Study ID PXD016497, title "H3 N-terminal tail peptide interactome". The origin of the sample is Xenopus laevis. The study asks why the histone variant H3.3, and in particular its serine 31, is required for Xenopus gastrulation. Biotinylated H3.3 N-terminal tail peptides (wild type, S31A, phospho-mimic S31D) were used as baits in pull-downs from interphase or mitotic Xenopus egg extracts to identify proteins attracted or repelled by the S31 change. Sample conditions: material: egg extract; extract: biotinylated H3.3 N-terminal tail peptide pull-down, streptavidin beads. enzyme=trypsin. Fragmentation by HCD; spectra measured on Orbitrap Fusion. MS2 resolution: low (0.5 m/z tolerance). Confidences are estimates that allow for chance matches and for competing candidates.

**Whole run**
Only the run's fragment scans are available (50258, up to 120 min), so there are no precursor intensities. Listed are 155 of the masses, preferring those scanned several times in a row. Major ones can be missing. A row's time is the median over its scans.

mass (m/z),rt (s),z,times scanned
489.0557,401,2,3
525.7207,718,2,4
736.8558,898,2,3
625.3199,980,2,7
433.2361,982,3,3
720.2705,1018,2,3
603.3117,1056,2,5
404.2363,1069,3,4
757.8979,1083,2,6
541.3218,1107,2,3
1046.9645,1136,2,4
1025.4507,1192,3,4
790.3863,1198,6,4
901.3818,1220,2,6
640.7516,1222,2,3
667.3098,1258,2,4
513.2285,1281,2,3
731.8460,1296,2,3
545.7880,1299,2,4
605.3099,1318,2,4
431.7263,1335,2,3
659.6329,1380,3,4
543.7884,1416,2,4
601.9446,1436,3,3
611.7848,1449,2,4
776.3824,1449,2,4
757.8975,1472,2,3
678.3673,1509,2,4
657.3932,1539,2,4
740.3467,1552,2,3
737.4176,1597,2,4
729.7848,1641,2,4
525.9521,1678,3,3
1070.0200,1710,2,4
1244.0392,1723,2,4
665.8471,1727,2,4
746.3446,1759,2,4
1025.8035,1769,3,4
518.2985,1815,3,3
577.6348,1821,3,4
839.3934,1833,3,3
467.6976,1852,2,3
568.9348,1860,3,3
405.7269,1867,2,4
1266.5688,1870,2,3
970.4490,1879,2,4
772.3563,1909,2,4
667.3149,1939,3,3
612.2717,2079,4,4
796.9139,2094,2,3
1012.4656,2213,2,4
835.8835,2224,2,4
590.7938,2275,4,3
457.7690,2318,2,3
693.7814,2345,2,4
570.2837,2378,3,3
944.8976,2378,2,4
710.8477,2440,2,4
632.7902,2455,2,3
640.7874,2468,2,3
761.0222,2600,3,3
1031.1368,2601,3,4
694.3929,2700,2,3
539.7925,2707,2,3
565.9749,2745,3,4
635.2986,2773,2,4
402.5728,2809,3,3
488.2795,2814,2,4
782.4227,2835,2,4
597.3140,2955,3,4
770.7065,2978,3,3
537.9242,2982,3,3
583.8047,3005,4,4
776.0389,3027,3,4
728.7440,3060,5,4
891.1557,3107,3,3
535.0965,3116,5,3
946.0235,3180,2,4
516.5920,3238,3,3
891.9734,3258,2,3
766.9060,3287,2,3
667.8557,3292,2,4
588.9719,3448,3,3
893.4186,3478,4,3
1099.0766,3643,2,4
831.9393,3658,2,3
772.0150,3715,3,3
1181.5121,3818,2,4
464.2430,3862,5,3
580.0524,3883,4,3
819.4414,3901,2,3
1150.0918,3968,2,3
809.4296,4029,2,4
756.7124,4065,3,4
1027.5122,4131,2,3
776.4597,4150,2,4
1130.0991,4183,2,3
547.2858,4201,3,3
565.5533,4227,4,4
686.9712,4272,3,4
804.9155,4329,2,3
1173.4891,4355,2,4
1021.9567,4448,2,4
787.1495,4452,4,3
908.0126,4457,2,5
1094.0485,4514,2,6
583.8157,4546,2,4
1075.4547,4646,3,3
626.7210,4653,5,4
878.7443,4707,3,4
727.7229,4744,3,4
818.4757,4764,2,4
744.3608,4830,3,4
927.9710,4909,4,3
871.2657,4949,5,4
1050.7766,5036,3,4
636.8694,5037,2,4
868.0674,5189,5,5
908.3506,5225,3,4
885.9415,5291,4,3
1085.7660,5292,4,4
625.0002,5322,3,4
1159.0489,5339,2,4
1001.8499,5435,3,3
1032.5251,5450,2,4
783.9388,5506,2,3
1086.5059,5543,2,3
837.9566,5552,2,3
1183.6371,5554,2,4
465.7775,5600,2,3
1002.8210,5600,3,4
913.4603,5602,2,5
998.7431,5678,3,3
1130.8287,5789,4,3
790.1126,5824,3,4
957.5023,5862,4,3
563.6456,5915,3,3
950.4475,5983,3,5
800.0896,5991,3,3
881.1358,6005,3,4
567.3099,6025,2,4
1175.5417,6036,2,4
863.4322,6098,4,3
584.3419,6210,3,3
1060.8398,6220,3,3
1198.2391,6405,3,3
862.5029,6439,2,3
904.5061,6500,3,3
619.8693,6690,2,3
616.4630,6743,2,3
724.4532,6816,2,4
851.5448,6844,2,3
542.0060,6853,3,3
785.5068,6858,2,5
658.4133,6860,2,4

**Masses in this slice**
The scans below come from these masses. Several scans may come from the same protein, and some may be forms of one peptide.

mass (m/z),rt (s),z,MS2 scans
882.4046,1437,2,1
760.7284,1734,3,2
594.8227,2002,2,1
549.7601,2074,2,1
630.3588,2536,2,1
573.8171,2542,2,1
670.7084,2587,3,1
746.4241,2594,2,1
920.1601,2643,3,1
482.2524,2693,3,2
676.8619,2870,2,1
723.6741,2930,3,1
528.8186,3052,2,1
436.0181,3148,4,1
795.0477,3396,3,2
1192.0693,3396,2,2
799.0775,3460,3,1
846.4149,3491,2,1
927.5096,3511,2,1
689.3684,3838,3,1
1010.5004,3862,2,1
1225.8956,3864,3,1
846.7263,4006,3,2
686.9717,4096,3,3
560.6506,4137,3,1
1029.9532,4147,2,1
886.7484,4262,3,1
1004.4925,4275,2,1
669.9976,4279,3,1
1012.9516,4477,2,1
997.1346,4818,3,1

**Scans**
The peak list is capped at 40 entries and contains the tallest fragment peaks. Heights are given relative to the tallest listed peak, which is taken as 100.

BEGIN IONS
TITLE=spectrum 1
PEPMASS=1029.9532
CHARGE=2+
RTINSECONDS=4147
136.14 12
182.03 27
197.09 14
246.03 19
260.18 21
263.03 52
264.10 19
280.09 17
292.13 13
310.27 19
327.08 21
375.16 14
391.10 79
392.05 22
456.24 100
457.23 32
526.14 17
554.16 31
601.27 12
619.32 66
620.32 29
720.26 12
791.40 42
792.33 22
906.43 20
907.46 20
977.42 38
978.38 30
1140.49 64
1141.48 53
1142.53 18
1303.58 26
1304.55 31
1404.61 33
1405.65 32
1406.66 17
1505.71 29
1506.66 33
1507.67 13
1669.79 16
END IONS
Best candidate: DM(ox)QYTTYYADGDYPVIK (99%)
Source protein: Zona pellucida sperm-binding protein 4 (gp37, Q9IB72)
Marked peaks: [(136.14, "imm Y"), (246.03, "b2-NH3"), (260.18, "y2"), (263.03, "b2"), (391.10, "b3"), (392.05, "b3+i"), (456.24, "y4"), (457.23, "y4+i"), (526.14, "a4"), (554.16, "b4"), (601.27, "y5-H2O"), (619.32, "y5"), (620.32, "y5+i"), (791.40, "y7"), (792.33, "y7+i"), (906.43, "y8"), (977.42, "y9"), (978.38, "y9+i"), (1140.49, "y10"), (1141.48, "y10+i"), (1303.58, "y11"), (1404.61, "y12"), (1405.65, "y12+i"), (1505.71, "y13"), (1506.66, "y13+i")]

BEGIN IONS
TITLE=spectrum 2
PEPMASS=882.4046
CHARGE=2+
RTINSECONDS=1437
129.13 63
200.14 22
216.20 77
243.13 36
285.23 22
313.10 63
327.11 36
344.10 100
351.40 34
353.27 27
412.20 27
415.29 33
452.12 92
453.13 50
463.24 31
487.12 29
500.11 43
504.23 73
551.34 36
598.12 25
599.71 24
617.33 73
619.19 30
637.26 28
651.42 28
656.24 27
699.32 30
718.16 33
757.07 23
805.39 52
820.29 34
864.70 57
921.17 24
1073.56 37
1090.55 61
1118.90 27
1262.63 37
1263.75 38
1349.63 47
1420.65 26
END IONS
Best candidate: TNQASGDGLDSTLKQDN (99%)
Source protein: Steroid receptor RNA activator 1 (LOC108710855, A0A8J1MKL8)
Marked peaks: [(216.20, "b2"), (327.11, "b3-NH3"), (344.10, "b3"), (415.29, "b4"), (487.12, "y4-NH3"), (504.23, "y4"), (617.33, "y5"), (656.24, "b7-H2O"), (805.39, "y7"), (1090.55, "y10"), (1262.63, "y12"), (1349.63, "y13"), (1420.65, "y14")]

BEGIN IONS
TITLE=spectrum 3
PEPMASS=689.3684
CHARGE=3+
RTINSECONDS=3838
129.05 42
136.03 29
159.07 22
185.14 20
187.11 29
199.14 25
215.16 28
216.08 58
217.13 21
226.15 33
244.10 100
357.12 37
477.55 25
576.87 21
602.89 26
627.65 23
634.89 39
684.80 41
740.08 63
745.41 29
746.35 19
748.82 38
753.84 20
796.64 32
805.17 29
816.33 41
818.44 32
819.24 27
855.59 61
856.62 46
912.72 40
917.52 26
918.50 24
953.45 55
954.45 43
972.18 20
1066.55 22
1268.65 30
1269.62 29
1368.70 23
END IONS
Best candidate: NELTLQVTTLHAALEQER (99%)
Source protein: G kinase-anchoring protein 1-A (gkap1-a, Q6GNQ4) (or a close relative)
Marked peaks: [(216.08, "a2"), (226.15, "b2-H2O"), (244.10, "b2"), (357.12, "b3"), (477.55, "y8^2"), (634.89, "y11^2"), (684.80, "y12^2"), (745.41, "y6"), (748.82, "y13^2"), (753.84, "b14^2"), (805.17, "y14^2"), (816.33, "y7"), (855.59, "y15^2"), (953.45, "y8"), (1066.55, "y9"), (1268.65, "y11"), (1269.62, "y11+i")]

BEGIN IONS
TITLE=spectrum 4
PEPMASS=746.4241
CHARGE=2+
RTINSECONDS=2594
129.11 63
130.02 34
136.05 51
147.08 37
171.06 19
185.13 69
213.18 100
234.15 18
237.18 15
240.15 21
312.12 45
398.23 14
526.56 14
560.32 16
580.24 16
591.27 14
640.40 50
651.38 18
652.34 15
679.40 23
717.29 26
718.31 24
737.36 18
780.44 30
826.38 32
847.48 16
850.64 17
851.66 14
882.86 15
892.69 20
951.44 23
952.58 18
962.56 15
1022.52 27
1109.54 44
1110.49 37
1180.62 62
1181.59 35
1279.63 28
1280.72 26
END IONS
Best candidate: LVVASATLDAEKFK (99%)
Source protein: Probable ATP-dependent RNA helicase DHX35 (dhx35.S, A0A974BTL4)
Marked peaks: [(129.11, "y1-H2O"), (147.08, "y1"), (185.13, "a2"), (213.18, "b2"), (312.12, "b3"), (640.40, "y12^2"), (737.36, "y6"), (951.44, "y8"), (952.58, "y8+i"), (1022.52, "y9"), (1109.54, "y10"), (1110.49, "y10+i"), (1180.62, "y11"), (1181.59, "y11+i"), (1279.63, "y12"), (1280.72, "y12+i")]

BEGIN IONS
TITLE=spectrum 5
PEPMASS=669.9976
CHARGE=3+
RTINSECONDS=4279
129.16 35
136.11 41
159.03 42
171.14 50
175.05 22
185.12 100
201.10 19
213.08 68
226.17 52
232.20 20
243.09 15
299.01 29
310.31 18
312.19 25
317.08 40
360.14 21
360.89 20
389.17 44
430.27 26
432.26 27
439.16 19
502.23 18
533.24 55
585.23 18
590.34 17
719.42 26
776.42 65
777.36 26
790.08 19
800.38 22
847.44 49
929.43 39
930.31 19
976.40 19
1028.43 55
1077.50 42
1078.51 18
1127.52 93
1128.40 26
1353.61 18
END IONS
Best candidate: STQIPQYLTEAGWTAEGR (99%)
Source protein: Probable ATP-dependent RNA helicase DHX35 (dhx35.S, A0A974BTL4)
Marked peaks: [(136.11, "imm Y"), (159.03, "imm W"), (171.14, "b2-H2O"), (175.05, "y1"), (232.20, "y2"), (317.08, "b3"), (360.14, "y6^2"), (389.17, "y7^2"), (430.27, "b4"), (432.26, "y4"), (533.24, "y5"), (719.42, "y6"), (776.42, "y7"), (777.36, "y7+i"), (790.08, "y14^2"), (800.38, "b7-H2O"), (847.44, "y8"), (976.40, "y9"), (1077.50, "y10"), (1078.51, "y10+i"), (1353.61, "y12")]

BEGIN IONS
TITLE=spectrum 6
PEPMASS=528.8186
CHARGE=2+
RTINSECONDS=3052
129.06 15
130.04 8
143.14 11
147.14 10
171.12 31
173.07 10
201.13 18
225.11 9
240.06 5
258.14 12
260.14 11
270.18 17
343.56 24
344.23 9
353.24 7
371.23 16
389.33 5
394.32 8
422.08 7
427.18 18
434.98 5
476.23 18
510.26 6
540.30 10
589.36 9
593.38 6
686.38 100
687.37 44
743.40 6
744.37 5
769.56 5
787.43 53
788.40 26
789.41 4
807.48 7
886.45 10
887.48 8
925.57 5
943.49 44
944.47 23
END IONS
Best candidate: LGVTPLSELK (99%)
Source protein: Tumor protein D52 (XELAEV_18033823mg, A0A974HER5)
Marked peaks: [(129.06, "y1-H2O"), (143.14, "a2"), (147.14, "y1"), (171.12, "b2"), (260.14, "y2"), (270.18, "b3"), (353.24, "b4-H2O"), (371.23, "b4"), (389.33, "y3"), (394.32, "y7^2"), (434.98, "y8-H2O^2"), (476.23, "y4"), (589.36, "y5"), (686.38, "y6"), (687.37, "y6+i"), (787.43, "y7"), (788.40, "y7+i"), (886.45, "y8"), (925.57, "y9-H2O"), (943.49, "y9"), (944.47, "y9+i")]

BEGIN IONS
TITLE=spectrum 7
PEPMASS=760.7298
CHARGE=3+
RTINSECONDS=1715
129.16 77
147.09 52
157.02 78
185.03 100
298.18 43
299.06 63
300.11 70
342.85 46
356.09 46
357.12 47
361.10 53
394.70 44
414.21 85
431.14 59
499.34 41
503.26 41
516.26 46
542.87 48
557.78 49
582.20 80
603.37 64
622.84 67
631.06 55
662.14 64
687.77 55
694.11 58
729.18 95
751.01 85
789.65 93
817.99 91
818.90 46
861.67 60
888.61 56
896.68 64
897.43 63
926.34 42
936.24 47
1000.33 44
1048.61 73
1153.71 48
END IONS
Best candidate: IASSEASGPVEVQDKAEPAPAVK (90%)
Source protein: a variant or close relative of E3 ubiquitin-protein ligase RBBP6 (LOC108703200, A0A8J1LYC0)
Marked peaks: [(147.09, "y1"), (157.02, "a2"), (185.03, "b2"), (299.06, "y3-H2O"), (414.21, "y4"), (582.20, "y6"), (789.65, "y15^2"), (817.99, "y16^2"), (861.67, "y17^2"), (1048.61, "y21^2"), (1153.71, "y11")]

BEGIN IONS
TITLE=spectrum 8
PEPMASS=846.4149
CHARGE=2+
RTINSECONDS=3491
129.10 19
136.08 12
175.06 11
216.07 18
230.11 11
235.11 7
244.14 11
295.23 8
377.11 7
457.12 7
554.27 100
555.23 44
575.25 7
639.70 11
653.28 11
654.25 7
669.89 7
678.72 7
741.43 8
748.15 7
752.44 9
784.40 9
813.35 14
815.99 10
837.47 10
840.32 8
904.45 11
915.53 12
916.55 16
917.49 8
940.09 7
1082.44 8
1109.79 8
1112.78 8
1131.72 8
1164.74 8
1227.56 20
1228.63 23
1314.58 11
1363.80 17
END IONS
Best candidate: DNFSPSQYVVPPQGR selected as M+1 (99%)
Source protein: E3 ubiquitin-protein ligase RBBP6 (LOC108703200, A0A8J1LYC0)
Marked peaks: [(136.08, "imm Y"), (175.06, "y1"), (230.11, "b2"), (377.11, "b3"), (457.12, "y4"), (554.27, "y5"), (555.23, "y5+i"), (653.28, "y6"), (748.15, "a7"), (752.44, "y7"), (915.53, "y8"), (1112.78, "y10-H2O"), (1227.56, "y11"), (1314.58, "y12 or b12-NH3")]

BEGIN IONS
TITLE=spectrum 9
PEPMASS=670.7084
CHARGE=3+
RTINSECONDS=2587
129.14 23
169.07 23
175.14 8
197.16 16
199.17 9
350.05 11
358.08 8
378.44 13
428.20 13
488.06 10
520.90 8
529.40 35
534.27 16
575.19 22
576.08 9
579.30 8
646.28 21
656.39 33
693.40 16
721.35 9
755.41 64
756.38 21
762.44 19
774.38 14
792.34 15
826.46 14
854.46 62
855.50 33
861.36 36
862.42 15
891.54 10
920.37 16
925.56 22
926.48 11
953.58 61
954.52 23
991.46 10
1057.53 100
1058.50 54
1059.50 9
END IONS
Best candidate: RAVESLVVVPVSQASANQR (99%)
Source protein: Probable ATP-dependent RNA helicase DHX35 (dhx35.S, A0A974BTL4)
Marked peaks: [(129.14, "a1"), (175.14, "y1"), (378.44, "b7^2"), (428.20, "a4 or b8^2"), (520.90, "y10-NH3^2"), (529.40, "y10^2"), (575.19, "y5"), (576.08, "y5+i"), (579.30, "y11^2"), (646.28, "y6"), (656.39, "b6"), (755.41, "b7"), (774.38, "y7"), (826.46, "a8"), (854.46, "b8 or b17^2"), (861.36, "y8"), (862.42, "y8+i"), (953.58, "b9"), (954.52, "b9+i"), (1057.53, "y10"), (1058.50, "y10+i")]

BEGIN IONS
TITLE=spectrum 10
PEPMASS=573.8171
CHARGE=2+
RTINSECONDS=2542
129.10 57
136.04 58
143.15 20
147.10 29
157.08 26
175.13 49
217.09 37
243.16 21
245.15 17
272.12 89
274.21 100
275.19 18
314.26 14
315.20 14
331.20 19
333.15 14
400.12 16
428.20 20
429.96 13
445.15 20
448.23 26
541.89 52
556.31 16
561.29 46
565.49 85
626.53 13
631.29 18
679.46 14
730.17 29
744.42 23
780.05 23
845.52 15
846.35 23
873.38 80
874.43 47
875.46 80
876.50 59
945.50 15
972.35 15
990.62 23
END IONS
Best candidate: RDPVYLEVR (99%)
Source protein: Zona pellucida sperm-binding protein 4 (gp37, Q9IB72)
Marked peaks: [(129.10, "a1"), (136.04, "imm Y"), (157.08, "y1-H2O"), (175.13, "y1"), (272.12, "b2"), (274.21, "y2"), (331.20, "y5-H2O^2"), (631.29, "b5"), (679.46, "y5"), (744.42, "b6"), (873.38, "b7"), (874.43, "b7+i"), (875.46, "y7"), (990.62, "y8")]

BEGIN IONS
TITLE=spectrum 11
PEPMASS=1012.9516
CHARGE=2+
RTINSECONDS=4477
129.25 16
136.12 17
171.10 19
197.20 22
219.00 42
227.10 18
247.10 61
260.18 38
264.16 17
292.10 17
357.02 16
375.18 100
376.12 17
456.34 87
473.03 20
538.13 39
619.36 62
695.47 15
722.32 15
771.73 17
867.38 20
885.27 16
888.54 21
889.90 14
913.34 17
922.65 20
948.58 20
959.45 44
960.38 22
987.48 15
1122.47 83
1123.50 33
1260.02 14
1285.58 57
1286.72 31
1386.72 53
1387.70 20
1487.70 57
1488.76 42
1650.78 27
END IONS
Best candidate: DMQYTTYYAD(-h2o)GDYPVIK (45%); or DMQYTTYYADGD(-h2o)YPVIK (45%)
The site of the modification is ambiguous.
Source protein: Zona pellucida sperm-binding protein 4 (gp37, Q9IB72)
Marked peaks (top candidate): [(136.12, "imm Y"), (219.00, "a2"), (247.10, "b2"), (260.18, "y2"), (357.02, "b3-H2O"), (375.18, "b3"), (376.12, "b3+i"), (456.34, "y4"), (538.13, "b4"), (619.36, "y5"), (722.32, "b6-H2O"), (885.27, "b7-H2O"), (888.54, "y8"), (889.90, "y15^2"), (959.45, "y9"), (960.38, "y9+i"), (1122.47, "y10"), (1123.50, "y10+i"), (1285.58, "y11"), (1286.72, "y11+i"), (1386.72, "y12"), (1387.70, "y12+i"), (1487.70, "y13"), (1488.76, "y13+i"), (1650.78, "y14")]

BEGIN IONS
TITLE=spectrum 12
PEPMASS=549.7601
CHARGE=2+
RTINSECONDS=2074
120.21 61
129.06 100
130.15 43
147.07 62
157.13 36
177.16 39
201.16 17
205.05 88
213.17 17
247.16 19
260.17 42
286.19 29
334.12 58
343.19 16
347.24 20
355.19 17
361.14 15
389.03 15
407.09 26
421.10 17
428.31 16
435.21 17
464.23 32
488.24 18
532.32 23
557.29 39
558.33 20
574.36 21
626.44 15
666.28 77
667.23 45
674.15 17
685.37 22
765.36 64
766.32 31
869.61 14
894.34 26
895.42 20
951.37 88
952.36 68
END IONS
Best candidate: FGEVSDCTIK (99%)
Source protein: Heterogeneous nuclear ribonucleoprotein A/B (hnrnpab.S, Q6GM69)
Marked peaks: [(129.06, "y1-H2O"), (147.07, "y1"), (177.16, "a2"), (205.05, "b2"), (260.17, "y2"), (334.12, "b3"), (343.19, "y3-H2O"), (361.14, "y3"), (464.23, "y4"), (666.28, "y6"), (765.36, "y7"), (766.32, "y7+i"), (894.34, "y8"), (951.37, "y9")]

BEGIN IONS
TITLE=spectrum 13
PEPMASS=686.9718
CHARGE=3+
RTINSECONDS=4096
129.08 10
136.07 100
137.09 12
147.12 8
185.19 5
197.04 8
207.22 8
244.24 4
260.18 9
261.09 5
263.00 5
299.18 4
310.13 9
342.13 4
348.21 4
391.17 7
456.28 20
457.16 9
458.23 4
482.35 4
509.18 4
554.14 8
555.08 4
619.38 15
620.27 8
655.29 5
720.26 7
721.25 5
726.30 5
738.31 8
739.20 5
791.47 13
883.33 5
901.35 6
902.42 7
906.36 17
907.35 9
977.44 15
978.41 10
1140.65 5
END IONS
The same neutral mass as scan 1, at another charge. Recurring here: that scan's b4, y2, y4, y5, y7, y8, y9 and y10.
Best candidate: DM(ox)QYTTYYADGDYPVIK (99%)
Source protein: Zona pellucida sperm-binding protein 4 (gp37, Q9IB72)
Marked peaks: [(129.08, "y1-H2O"), (136.07, "imm Y"), (147.12, "y1"), (260.18, "y2"), (263.00, "b2"), (310.13, "y5^2"), (391.17, "b3"), (456.28, "y4"), (554.14, "b4"), (619.38, "y5"), (620.27, "y5+i"), (655.29, "b5"), (738.31, "b6-H2O"), (791.47, "y7"), (901.35, "b7-H2O"), (906.36, "y8"), (907.35, "y8+i"), (977.44, "y9"), (978.41, "y9+i"), (1140.65, "y10")]

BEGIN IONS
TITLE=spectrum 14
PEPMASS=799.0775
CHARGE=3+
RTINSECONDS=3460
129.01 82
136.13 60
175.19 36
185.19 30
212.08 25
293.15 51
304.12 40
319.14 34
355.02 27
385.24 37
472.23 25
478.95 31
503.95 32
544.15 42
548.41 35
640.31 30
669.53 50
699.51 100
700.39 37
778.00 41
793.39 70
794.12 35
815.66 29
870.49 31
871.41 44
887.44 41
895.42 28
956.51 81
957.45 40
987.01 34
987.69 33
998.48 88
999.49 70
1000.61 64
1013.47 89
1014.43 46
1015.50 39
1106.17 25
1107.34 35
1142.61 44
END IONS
Best candidate: (ac)-AAPVRFWKPGTEGPGANIAEER (90%)
Source protein: Probable ATP-dependent RNA helicase DHX35 (dhx35.S, A0A974BTL4)
Marked peaks: [(175.19, "y1"), (185.19, "b2"), (304.12, "y2"), (478.95, "y9^2"), (548.41, "b9^2"), (699.51, "y14^2"), (793.39, "prec-H2O^3"), (870.49, "b7"), (956.51, "y9"), (957.45, "y9+i"), (998.48, "b8"), (999.49, "b8+i"), (1013.47, "y10"), (1014.43, "y10+i"), (1106.17, "y20^2"), (1142.61, "y11")]

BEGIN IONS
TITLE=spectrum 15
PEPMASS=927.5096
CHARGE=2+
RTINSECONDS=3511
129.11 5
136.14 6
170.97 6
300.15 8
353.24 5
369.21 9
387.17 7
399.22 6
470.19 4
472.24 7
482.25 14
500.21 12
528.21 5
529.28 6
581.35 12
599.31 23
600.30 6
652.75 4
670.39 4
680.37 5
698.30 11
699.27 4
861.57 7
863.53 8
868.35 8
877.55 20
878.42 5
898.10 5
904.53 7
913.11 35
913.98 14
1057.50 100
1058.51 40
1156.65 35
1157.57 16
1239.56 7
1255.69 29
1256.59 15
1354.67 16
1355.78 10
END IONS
Compared with scan 9, the neutral mass is about 156.10 Da lighter. Shared peaks include that scan's y8, y10 and y10^2. Shifted by that mass: that scan's b6 to 500.21 (b5 here), b7 to 599.31 (b6 here).
Best candidate: AVESLVVVPVSQASANQR (90%)
Source protein: Probable ATP-dependent RNA helicase DHX35 (dhx35.S, A0A974BTL4)
Marked peaks: [(170.97, "b2"), (300.15, "b3"), (369.21, "b4-H2O"), (387.17, "b4"), (399.22, "y3-H2O"), (470.19, "y4-H2O"), (472.24, "a5"), (482.25, "b5-H2O"), (500.21, "b5"), (529.28, "y10^2"), (581.35, "b6-H2O"), (599.31, "b6"), (600.30, "b6+i"), (670.39, "a7"), (680.37, "b7-H2O"), (698.30, "b7"), (699.27, "b7+i"), (861.57, "y8"), (1057.50, "y10"), (1058.51, "y10+i"), (1156.65, "y11"), (1157.57, "y11+i"), (1255.69, "y12"), (1256.59, "y12+i"), (1354.67, "y13"), (1355.78, "y13+i")]

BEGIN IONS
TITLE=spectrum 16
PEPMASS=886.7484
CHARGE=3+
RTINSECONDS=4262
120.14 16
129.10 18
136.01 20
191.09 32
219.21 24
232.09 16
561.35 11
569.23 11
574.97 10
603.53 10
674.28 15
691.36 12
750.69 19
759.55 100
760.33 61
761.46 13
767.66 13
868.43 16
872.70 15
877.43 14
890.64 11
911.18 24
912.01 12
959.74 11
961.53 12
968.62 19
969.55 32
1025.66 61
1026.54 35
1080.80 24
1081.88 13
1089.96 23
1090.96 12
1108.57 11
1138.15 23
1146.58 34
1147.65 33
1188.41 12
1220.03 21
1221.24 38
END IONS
Best candidate: AFFNQNDTSDPSRDTCAILTVEGR selected as M+1 (90%)
Source protein: Probable ATP-dependent RNA helicase DHX35 (dhx35.S, A0A974BTL4)
Marked peaks: [(120.14, "imm F"), (191.09, "a2"), (219.21, "b2"), (232.09, "y2"), (561.35, "y5"), (674.28, "y6"), (759.55, "y14^2"), (911.18, "y17^2"), (961.53, "y9"), (968.62, "y18^2"), (1025.66, "y19^2"), (1089.96, "y20^2"), (1146.58, "y21^2"), (1220.03, "y22^2")]

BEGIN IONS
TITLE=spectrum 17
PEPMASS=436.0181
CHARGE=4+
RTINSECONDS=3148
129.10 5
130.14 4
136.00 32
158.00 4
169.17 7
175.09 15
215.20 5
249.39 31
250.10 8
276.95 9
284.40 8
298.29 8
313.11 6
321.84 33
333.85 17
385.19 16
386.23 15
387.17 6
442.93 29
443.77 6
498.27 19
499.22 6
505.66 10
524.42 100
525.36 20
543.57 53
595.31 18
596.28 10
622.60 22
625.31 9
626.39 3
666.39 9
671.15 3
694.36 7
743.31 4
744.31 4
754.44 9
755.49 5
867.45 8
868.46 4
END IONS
Best candidate: ILRDPVYLEVRVLR (99%)
Source protein: Zona pellucida sperm-binding protein 4 (gp37, Q9IB72)
Marked peaks: [(136.00, "imm Y"), (158.00, "y1-NH3"), (175.09, "y1"), (249.39, "b4^2"), (298.29, "b5^2"), (321.84, "y5^2"), (442.93, "y7^2"), (498.27, "b4"), (499.22, "b4+i"), (505.66, "y12^3"), (524.42, "y8^2"), (543.57, "y4 or y13^3"), (595.31, "b5"), (622.60, "y10^2"), (625.31, "y5-NH3"), (626.39, "y5-NH3+i"), (666.39, "a6"), (694.36, "b6"), (754.44, "y6-NH3"), (755.49, "y6-NH3+i"), (867.45, "y7-NH3"), (868.46, "y7-NH3+i")]

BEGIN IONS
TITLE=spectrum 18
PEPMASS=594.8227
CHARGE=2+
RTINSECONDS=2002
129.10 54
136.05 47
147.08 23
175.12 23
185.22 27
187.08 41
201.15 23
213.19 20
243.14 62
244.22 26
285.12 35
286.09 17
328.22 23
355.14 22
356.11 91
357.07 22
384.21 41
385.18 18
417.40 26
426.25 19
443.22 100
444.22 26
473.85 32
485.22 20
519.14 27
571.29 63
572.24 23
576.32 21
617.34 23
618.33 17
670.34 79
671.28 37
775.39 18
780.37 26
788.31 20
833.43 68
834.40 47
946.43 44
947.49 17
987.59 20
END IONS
Best candidate: (ac)-AELYVKPGNR (99%)
Source protein: Steroid receptor RNA activator 1 (LOC108710855, A0A8J1MKL8)
Marked peaks: [(136.05, "imm Y"), (175.12, "y1"), (243.14, "b2"), (328.22, "a3 or y3-H2O"), (356.11, "b3"), (357.07, "b3+i"), (417.40, "y7^2"), (426.25, "y4-NH3"), (443.22, "y4"), (444.22, "y4+i"), (473.85, "y8^2"), (519.14, "b4"), (571.29, "y5"), (572.24, "y5+i"), (670.34, "y6"), (671.28, "y6+i"), (833.43, "y7"), (946.43, "y8"), (947.49, "y8+i")]

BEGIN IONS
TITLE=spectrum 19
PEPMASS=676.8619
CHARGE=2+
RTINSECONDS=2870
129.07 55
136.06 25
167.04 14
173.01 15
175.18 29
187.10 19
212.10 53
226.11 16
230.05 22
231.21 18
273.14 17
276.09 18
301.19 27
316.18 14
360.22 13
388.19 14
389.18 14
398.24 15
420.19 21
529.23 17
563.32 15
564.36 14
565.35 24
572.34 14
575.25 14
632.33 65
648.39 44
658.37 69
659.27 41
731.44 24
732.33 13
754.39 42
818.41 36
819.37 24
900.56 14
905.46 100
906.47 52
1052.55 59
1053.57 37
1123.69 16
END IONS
Best candidate: ASAAFSSVGSVITR (99%)
Source protein: Tumor protein D52 (XELAEV_18033823mg, A0A974HER5)
Marked peaks: [(175.18, "y1"), (212.10, "b3-H2O"), (230.05, "b3"), (273.14, "a4"), (276.09, "y2"), (301.19, "b4"), (389.18, "y3"), (420.19, "a5"), (575.25, "y5"), (632.33, "y6"), (731.44, "y7"), (732.33, "y7+i"), (818.41, "y8"), (819.37, "y8+i"), (905.46, "y9"), (906.47, "y9+i"), (1052.55, "y10"), (1053.57, "y10+i"), (1123.69, "y11")]

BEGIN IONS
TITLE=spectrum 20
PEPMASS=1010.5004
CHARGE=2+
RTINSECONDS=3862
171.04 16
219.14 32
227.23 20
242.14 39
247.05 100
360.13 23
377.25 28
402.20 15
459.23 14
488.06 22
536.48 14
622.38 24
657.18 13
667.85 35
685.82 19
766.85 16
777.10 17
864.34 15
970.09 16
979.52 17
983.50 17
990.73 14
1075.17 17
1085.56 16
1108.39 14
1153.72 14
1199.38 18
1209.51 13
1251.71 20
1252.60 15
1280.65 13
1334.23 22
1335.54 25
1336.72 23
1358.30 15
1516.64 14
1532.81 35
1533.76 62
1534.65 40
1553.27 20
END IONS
Best candidate: VFLQPTPEDEEIYGPGTK (99%)
Source protein: Tight junction protein ZO-2 (XELAEV_18010094mg, A0A974I103)
Marked peaks: [(219.14, "a2"), (247.05, "b2"), (360.13, "b3"), (402.20, "y4"), (459.23, "y5"), (488.06, "b4"), (622.38, "y6"), (667.85, "y12^2"), (766.85, "y14^2"), (864.34, "y8"), (1108.39, "y10"), (1532.81, "y14")]

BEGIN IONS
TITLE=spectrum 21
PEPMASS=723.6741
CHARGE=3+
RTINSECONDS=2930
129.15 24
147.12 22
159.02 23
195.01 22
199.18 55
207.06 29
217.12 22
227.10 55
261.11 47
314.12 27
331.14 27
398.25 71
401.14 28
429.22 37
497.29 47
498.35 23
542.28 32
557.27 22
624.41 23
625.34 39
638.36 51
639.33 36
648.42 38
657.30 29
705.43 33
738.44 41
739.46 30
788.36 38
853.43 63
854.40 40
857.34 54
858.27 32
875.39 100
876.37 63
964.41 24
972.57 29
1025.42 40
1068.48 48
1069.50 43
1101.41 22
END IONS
Best candidate: QMGHRKCDWVAHSDGSINK (55%); or anything else (45%)
Source protein: Immunoglobulin V-set domain-containing protein (XELAEV_18014900mg, A0A974DH03), if the peptide is right
Marked peaks: [(129.15, "y1-H2O"), (147.12, "y1"), (159.02, "imm W"), (261.11, "y2"), (429.22, "y8^2"), (657.30, "b11^2"), (738.44, "b6"), (857.34, "y8"), (858.27, "y8+i")]

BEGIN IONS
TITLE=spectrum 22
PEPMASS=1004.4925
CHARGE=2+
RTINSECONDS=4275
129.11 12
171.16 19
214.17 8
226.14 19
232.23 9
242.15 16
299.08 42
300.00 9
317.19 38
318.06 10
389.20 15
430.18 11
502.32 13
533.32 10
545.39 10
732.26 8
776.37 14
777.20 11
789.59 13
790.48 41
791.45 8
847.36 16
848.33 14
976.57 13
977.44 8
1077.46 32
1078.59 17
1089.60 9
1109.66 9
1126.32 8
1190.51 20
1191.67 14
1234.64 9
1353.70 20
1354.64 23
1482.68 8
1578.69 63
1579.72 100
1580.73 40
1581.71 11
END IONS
Same neutral mass as scan 5, at another charge and at about the same time. The peaks in common include scan 5's b4, y2, y5, y7, y8, y9, y10 and y12.
Best candidate: STQIPQYLTEAGWTAEGR (99%)
Source protein: Probable ATP-dependent RNA helicase DHX35 (dhx35.S, A0A974BTL4)
Marked peaks: [(171.16, "b2-H2O"), (214.17, "y2-H2O"), (232.23, "y2"), (299.08, "b3-H2O"), (317.19, "b3"), (430.18, "b4"), (533.32, "y5"), (732.26, "y13-H2O^2"), (776.37, "y7"), (847.36, "y8"), (976.57, "y9"), (977.44, "y9+i"), (1077.46, "y10"), (1078.59, "y10+i"), (1190.51, "y11"), (1191.67, "y11+i"), (1353.70, "y12"), (1578.69, "y14")]

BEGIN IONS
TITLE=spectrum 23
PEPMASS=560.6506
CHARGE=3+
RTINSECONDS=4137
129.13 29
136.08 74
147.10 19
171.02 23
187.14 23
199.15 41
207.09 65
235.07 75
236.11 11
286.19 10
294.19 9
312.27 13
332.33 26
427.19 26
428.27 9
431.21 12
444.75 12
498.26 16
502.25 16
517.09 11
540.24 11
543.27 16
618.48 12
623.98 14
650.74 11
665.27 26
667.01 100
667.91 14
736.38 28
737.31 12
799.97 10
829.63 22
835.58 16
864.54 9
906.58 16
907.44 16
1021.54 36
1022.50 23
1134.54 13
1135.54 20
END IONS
Best candidate: YAIPTIDAVAYAVGKK (99%)
Source protein: E3 ubiquitin-protein ligase RBBP6 (LOC108703200, A0A8J1LYC0)
Marked peaks: [(136.08, "imm Y"), (147.10, "y1"), (207.09, "a2"), (235.07, "b2"), (332.33, "y3"), (427.19, "b4-H2O"), (428.27, "b4-H2O+i"), (431.21, "y4"), (502.25, "y5"), (618.48, "y12^2"), (665.27, "y6"), (667.01, "y13^2"), (736.38, "y7"), (737.31, "y7+i"), (835.58, "y8"), (906.58, "y9"), (1021.54, "y10"), (1022.50, "y10+i"), (1134.54, "y11")]

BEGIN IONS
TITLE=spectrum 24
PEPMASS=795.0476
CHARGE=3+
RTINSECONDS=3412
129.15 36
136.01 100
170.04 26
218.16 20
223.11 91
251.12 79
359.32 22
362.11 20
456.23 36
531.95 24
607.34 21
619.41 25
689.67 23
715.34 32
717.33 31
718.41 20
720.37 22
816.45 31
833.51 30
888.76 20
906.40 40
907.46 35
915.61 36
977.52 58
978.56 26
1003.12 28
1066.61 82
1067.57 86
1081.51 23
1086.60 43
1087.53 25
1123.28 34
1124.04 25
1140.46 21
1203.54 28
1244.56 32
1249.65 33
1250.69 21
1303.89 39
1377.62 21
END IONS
Relative to scan 13, the neutral mass is about 324.23 Da heavier. The peaks in common include that scan's y5, y8, y9 and y10. Shifted by that mass: scan 13's b3 to 715.34 (b6 here).
Best candidate: IARDMQYTTYYADGDYPVIK (90%)
Source protein: Zona pellucida sperm-binding protein 4 (gp37, Q9IB72)
Marked peaks: [(129.15, "y1-H2O"), (136.01, "imm Y"), (359.32, "y3"), (456.23, "b4 or y4"), (619.41, "y5"), (715.34, "b6"), (717.33, "y6-NH3"), (816.45, "b14-H2O^2"), (906.40, "y8"), (977.52, "y9"), (978.56, "y9+i"), (1140.46, "y10")]

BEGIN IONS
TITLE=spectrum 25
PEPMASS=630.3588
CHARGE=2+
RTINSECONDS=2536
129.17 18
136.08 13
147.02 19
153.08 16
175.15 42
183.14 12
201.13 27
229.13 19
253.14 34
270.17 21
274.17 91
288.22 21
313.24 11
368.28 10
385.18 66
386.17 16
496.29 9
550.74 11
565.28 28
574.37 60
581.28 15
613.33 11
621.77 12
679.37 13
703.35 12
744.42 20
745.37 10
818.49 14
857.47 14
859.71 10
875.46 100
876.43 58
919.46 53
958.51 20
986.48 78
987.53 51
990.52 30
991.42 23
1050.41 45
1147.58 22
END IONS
Compared with scan 10, this peptide measures about 113.08 Da heavier. Recurring here: scan 10's y1, y2, y5, y7 and y8. Moved by the same mass: that scan's b2 to 385.18 (b3 here), b5 to 744.42 (b6 here), b6 to 857.47 (b7 here), b7 to 986.48 (b8 here).
Best candidate: LRDPVYLEVR (99%)
Source protein: Zona pellucida sperm-binding protein 4 (gp37, Q9IB72)
Marked peaks: [(136.08, "imm Y"), (175.15, "y1"), (253.14, "b2-NH3"), (270.17, "b2"), (274.17, "y2"), (368.28, "b3-NH3"), (385.18, "b3"), (581.28, "b5"), (679.37, "y5"), (744.42, "b6"), (745.37, "b6+i"), (857.47, "b7"), (875.46, "y7"), (876.43, "y7+i"), (958.51, "a8"), (986.48, "b8"), (987.53, "b8+i"), (990.52, "y8"), (991.42, "y8+i")]

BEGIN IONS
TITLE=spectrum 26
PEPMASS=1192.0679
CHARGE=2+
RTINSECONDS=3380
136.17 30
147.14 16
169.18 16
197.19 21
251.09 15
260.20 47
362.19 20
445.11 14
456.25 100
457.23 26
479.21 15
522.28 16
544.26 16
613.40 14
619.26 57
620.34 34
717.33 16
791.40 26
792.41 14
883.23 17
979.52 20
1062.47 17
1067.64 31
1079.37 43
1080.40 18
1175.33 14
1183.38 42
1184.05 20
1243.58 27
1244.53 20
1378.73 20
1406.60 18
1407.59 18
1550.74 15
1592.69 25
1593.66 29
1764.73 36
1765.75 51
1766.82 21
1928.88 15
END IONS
Compared with scan 13, this peptide measures about 324.23 Da heavier. Recurring here: scan 13's y1, y2, y5 and y7. Shifted by that mass: scan 13's b5 to 979.52 (b8 here).
Best candidate: IARDMQYTTYYADGDYPVIK (90%)
Source protein: Zona pellucida sperm-binding protein 4 (gp37, Q9IB72)
Marked peaks: [(136.17, "imm Y"), (147.14, "y1"), (260.20, "y2"), (456.25, "y4 or b4"), (613.40, "b10-H2O^2"), (619.26, "y5"), (717.33, "y6-NH3"), (791.40, "y7"), (792.41, "y7+i"), (979.52, "b8"), (1062.47, "b9-H2O"), (1183.38, "prec-H2O^2"), (1184.05, "prec-NH3^2"), (1243.58, "b10"), (1244.53, "b10+i"), (1406.60, "b11"), (1407.59, "b11+i"), (1592.69, "b13"), (1593.66, "b13+i"), (1764.73, "b15")]

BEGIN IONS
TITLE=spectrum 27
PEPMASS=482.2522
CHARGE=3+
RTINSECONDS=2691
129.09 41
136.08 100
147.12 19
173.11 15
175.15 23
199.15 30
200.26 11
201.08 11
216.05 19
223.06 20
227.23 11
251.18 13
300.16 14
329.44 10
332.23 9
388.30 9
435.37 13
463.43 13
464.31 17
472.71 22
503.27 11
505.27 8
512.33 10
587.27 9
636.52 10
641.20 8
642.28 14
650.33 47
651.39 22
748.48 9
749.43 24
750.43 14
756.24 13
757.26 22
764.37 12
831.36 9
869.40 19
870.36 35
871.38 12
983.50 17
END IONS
Best candidate: YSVLILDEAHER (98%)
Source protein: Probable ATP-dependent RNA helicase DHX35 (dhx35.S, A0A974BTL4)
Marked peaks: [(136.08, "imm Y"), (175.15, "y1"), (223.06, "a2"), (251.18, "b2"), (332.23, "b3-H2O"), (435.37, "y7^2"), (503.27, "b9^2"), (512.33, "y4"), (641.20, "y5 or y11^2"), (756.24, "y6"), (869.40, "y7")]

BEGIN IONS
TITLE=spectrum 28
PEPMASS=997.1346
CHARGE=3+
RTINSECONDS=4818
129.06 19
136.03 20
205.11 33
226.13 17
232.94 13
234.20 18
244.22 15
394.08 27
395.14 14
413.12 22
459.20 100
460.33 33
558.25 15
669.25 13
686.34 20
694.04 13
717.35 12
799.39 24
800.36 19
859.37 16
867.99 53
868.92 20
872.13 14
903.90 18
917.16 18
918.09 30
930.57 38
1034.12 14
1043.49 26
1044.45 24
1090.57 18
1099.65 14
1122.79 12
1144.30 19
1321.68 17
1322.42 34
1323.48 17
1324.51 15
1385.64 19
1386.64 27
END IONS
Best candidate: TMEEYNNDHSTPAEDVIIMIQVPQSK (90%)
Source protein: E3 ubiquitin-protein ligase RBBP6 (LOC108703200, A0A8J1LYC0)
Marked peaks: [(129.06, "y1-H2O"), (136.03, "imm Y"), (205.11, "a2"), (232.94, "b2"), (234.20, "y2"), (459.20, "y4"), (460.33, "y4+i"), (558.25, "y5"), (669.25, "y6-NH3"), (686.34, "y6"), (799.39, "y7"), (867.99, "b15^2"), (917.16, "b16^2"), (930.57, "y8"), (1043.49, "y9"), (1322.42, "b11"), (1323.48, "b11+i")]

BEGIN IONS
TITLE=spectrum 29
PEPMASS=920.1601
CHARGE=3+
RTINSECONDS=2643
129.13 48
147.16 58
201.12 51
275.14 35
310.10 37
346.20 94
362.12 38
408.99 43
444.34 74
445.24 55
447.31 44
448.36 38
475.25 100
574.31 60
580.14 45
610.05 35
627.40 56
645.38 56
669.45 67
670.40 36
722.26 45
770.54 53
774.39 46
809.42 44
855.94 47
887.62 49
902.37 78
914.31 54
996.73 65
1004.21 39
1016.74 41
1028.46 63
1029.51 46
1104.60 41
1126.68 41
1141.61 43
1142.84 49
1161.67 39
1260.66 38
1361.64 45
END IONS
Best candidate: AEVVQHPETIGVTQQIEETPKPLSK (99%)
Source protein: RRM domain-containing protein (XELAEV_18015170mg, A0A974DHW3)
Marked peaks: [(129.13, "y1-H2O"), (147.16, "y1"), (201.12, "b2"), (444.34, "y4"), (669.45, "y6"), (670.40, "y6+i"), (770.54, "y7"), (809.42, "b15^2"), (914.31, "prec-H2O^3"), (1028.46, "y9"), (1029.51, "y9+i"), (1104.60, "b10"), (1141.61, "y10"), (1161.67, "b11"), (1260.66, "b12"), (1361.64, "b13")]

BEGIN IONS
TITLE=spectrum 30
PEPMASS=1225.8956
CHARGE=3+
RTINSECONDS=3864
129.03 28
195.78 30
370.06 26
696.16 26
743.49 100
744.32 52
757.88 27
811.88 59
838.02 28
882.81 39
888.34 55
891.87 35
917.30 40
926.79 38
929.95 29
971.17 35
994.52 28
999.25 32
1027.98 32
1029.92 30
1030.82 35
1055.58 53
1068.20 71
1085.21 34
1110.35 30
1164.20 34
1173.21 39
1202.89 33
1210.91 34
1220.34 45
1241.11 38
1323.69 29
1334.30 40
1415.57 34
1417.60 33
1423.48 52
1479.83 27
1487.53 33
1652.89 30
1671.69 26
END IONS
Best candidate: GAGGGQNDAEGDQINASKGEEEAGCVAEISSPLTEGVK selected as M+1 (60%); or anything else (40%)
Source protein: Heterogeneous nuclear ribonucleoprotein A/B (hnrnpab.S, Q6GM69), if the peptide is right
Marked peaks: [(129.03, "b2"), (743.49, "y7"), (744.32, "y7+i"), (917.30, "y9"), (1030.82, "y10"), (1110.35, "y22^2"), (1164.20, "y35^3"), (1202.89, "y24^2"), (1423.48, "b30^2"), (1671.69, "y17-H2O")]

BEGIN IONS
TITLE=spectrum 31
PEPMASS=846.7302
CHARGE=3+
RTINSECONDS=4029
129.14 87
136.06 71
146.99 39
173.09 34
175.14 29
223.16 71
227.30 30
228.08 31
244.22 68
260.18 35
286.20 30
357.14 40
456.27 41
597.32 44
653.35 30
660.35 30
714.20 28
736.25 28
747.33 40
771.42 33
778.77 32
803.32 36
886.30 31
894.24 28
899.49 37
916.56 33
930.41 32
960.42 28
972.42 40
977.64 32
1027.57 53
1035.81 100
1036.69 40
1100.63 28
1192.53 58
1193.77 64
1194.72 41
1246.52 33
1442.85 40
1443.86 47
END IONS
Best candidate: EHSTDVTEQFATPEYSMEPVLK (90%)
Source protein: G kinase-anchoring protein 1-A (gkap1-a, Q6GNQ4)
Marked peaks: [(129.14, "y1-H2O"), (136.06, "imm Y"), (146.99, "y1"), (228.08, "b4^2"), (260.18, "y2"), (456.27, "y4"), (714.20, "b13-NH3^2"), (803.32, "y7"), (899.49, "b8"), (977.64, "b17^2"), (1027.57, "b9"), (1192.53, "y10")]

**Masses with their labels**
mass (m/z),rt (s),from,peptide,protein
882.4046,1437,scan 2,TNQASGDGLDSTLKQDN,Steroid receptor RNA activator 1 (A0A8J1MKL8)
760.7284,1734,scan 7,IASSEASGPVEVQDKAEPAPAVK,a variant or close relative of E3 ubiquitin-protein ligase RBBP6 (A0A8J1LYC0)
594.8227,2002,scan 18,(ac)-AELYVKPGNR,Steroid receptor RNA activator 1 (A0A8J1MKL8)
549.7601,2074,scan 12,FGEVSDCTIK,hnrnpab.S
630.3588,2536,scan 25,LRDPVYLEVR,gp37
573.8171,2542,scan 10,RDPVYLEVR,gp37
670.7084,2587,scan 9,RAVESLVVVPVSQASANQR,dhx35.S
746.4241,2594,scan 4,LVVASATLDAEKFK,dhx35.S
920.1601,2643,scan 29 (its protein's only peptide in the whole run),AEVVQHPETIGVTQQIEETPKPLSK,RRM domain-containing protein (A0A974DHW3) (rests on one peptide)
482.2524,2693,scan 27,YSVLILDEAHER,dhx35.S
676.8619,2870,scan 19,ASAAFSSVGSVITR,Tumor protein D52 (A0A974HER5)
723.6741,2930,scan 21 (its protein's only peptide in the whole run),QMGHRKCDWVAHSDGSINK (uncertain),"Immunoglobulin V-set domain-containing protein (A0A974DH03), if the peptide is right (rests on one peptide)"
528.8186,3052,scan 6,LGVTPLSELK,Tumor protein D52 (A0A974HER5)
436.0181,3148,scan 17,ILRDPVYLEVRVLR,gp37
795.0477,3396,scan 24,IARDMQYTTYYADGDYPVIK,gp37
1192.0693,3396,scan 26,IARDMQYTTYYADGDYPVIK,gp37
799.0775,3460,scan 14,(ac)-AAPVRFWKPGTEGPGANIAEER,dhx35.S
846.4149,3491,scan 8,DNFSPSQYVVPPQGR selected as M+1,E3 ubiquitin-protein ligase RBBP6 (A0A8J1LYC0)
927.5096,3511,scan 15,AVESLVVVPVSQASANQR,dhx35.S
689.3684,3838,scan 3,NELTLQVTTLHAALEQER,gkap1-a (or a close relative)
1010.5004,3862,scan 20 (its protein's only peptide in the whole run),VFLQPTPEDEEIYGPGTK,Tight junction protein ZO-2 (A0A974I103) (rests on one peptide)
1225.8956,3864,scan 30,GAGGGQNDAEGDQINASKGEEEAGCVAEISSPLTEGVK selected as M+1 (uncertain),"hnrnpab.S, if the peptide is right"
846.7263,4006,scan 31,EHSTDVTEQFATPEYSMEPVLK,gkap1-a
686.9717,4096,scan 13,DM(ox)QYTTYYADGDYPVIK,gp37
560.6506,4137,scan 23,YAIPTIDAVAYAVGKK,E3 ubiquitin-protein ligase RBBP6 (A0A8J1LYC0)
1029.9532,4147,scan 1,DM(ox)QYTTYYADGDYPVIK,gp37
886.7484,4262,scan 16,AFFNQNDTSDPSRDTCAILTVEGR selected as M+1,dhx35.S
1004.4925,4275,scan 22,STQIPQYLTEAGWTAEGR,dhx35.S
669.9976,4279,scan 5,STQIPQYLTEAGWTAEGR,dhx35.S
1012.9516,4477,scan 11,DMQYTTYYAD(-h2o)GDYPVIK (site uncertain),gp37
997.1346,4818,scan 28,TMEEYNNDHSTPAEDVIIMIQVPQSK,E3 ubiquitin-protein ligase RBBP6 (A0A8J1LYC0)

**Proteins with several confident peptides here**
- Scans 1, 10, 11, 13, 17, 24, 25 and 26: 5 peptides of Zona pellucida sperm-binding protein 4 (gp37, Q9IB72). These scans cover residues 317-350 of its 543 residues.
- Scans 2 and 18: 2 peptides of Steroid receptor RNA activator 1 (LOC108710855, A0A8J1MKL8). These scans cover residues 2-11 and 411-427 of its 427 residues.
- Scans 3 and 31: 2 peptides of G kinase-anchoring protein 1-A (gkap1-a, Q6GNQ4). These scans cover residues 225-246 and 315-332 of its 361 residues. 1 of the peptides could also come from a close relative.
- Scans 4, 5, 9, 14, 15, 16, 22 and 27: 7 peptides of Probable ATP-dependent RNA helicase DHX35 (dhx35.S, A0A974BTL4). These scans cover residues 2-23, 79-96, 165-176, 199-236 and 367-385 of its 698 residues.
- Scans 6 and 19: 2 peptides of Tumor protein D52 (XELAEV_18033823mg, A0A974HER5). These scans cover residues 108-117 and 147-160 of its 219 residues.
- Scans 7, 8, 23 and 28: 4 peptides of E3 ubiquitin-protein ligase RBBP6 (LOC108703200, A0A8J1LYC0) or of its close relatives.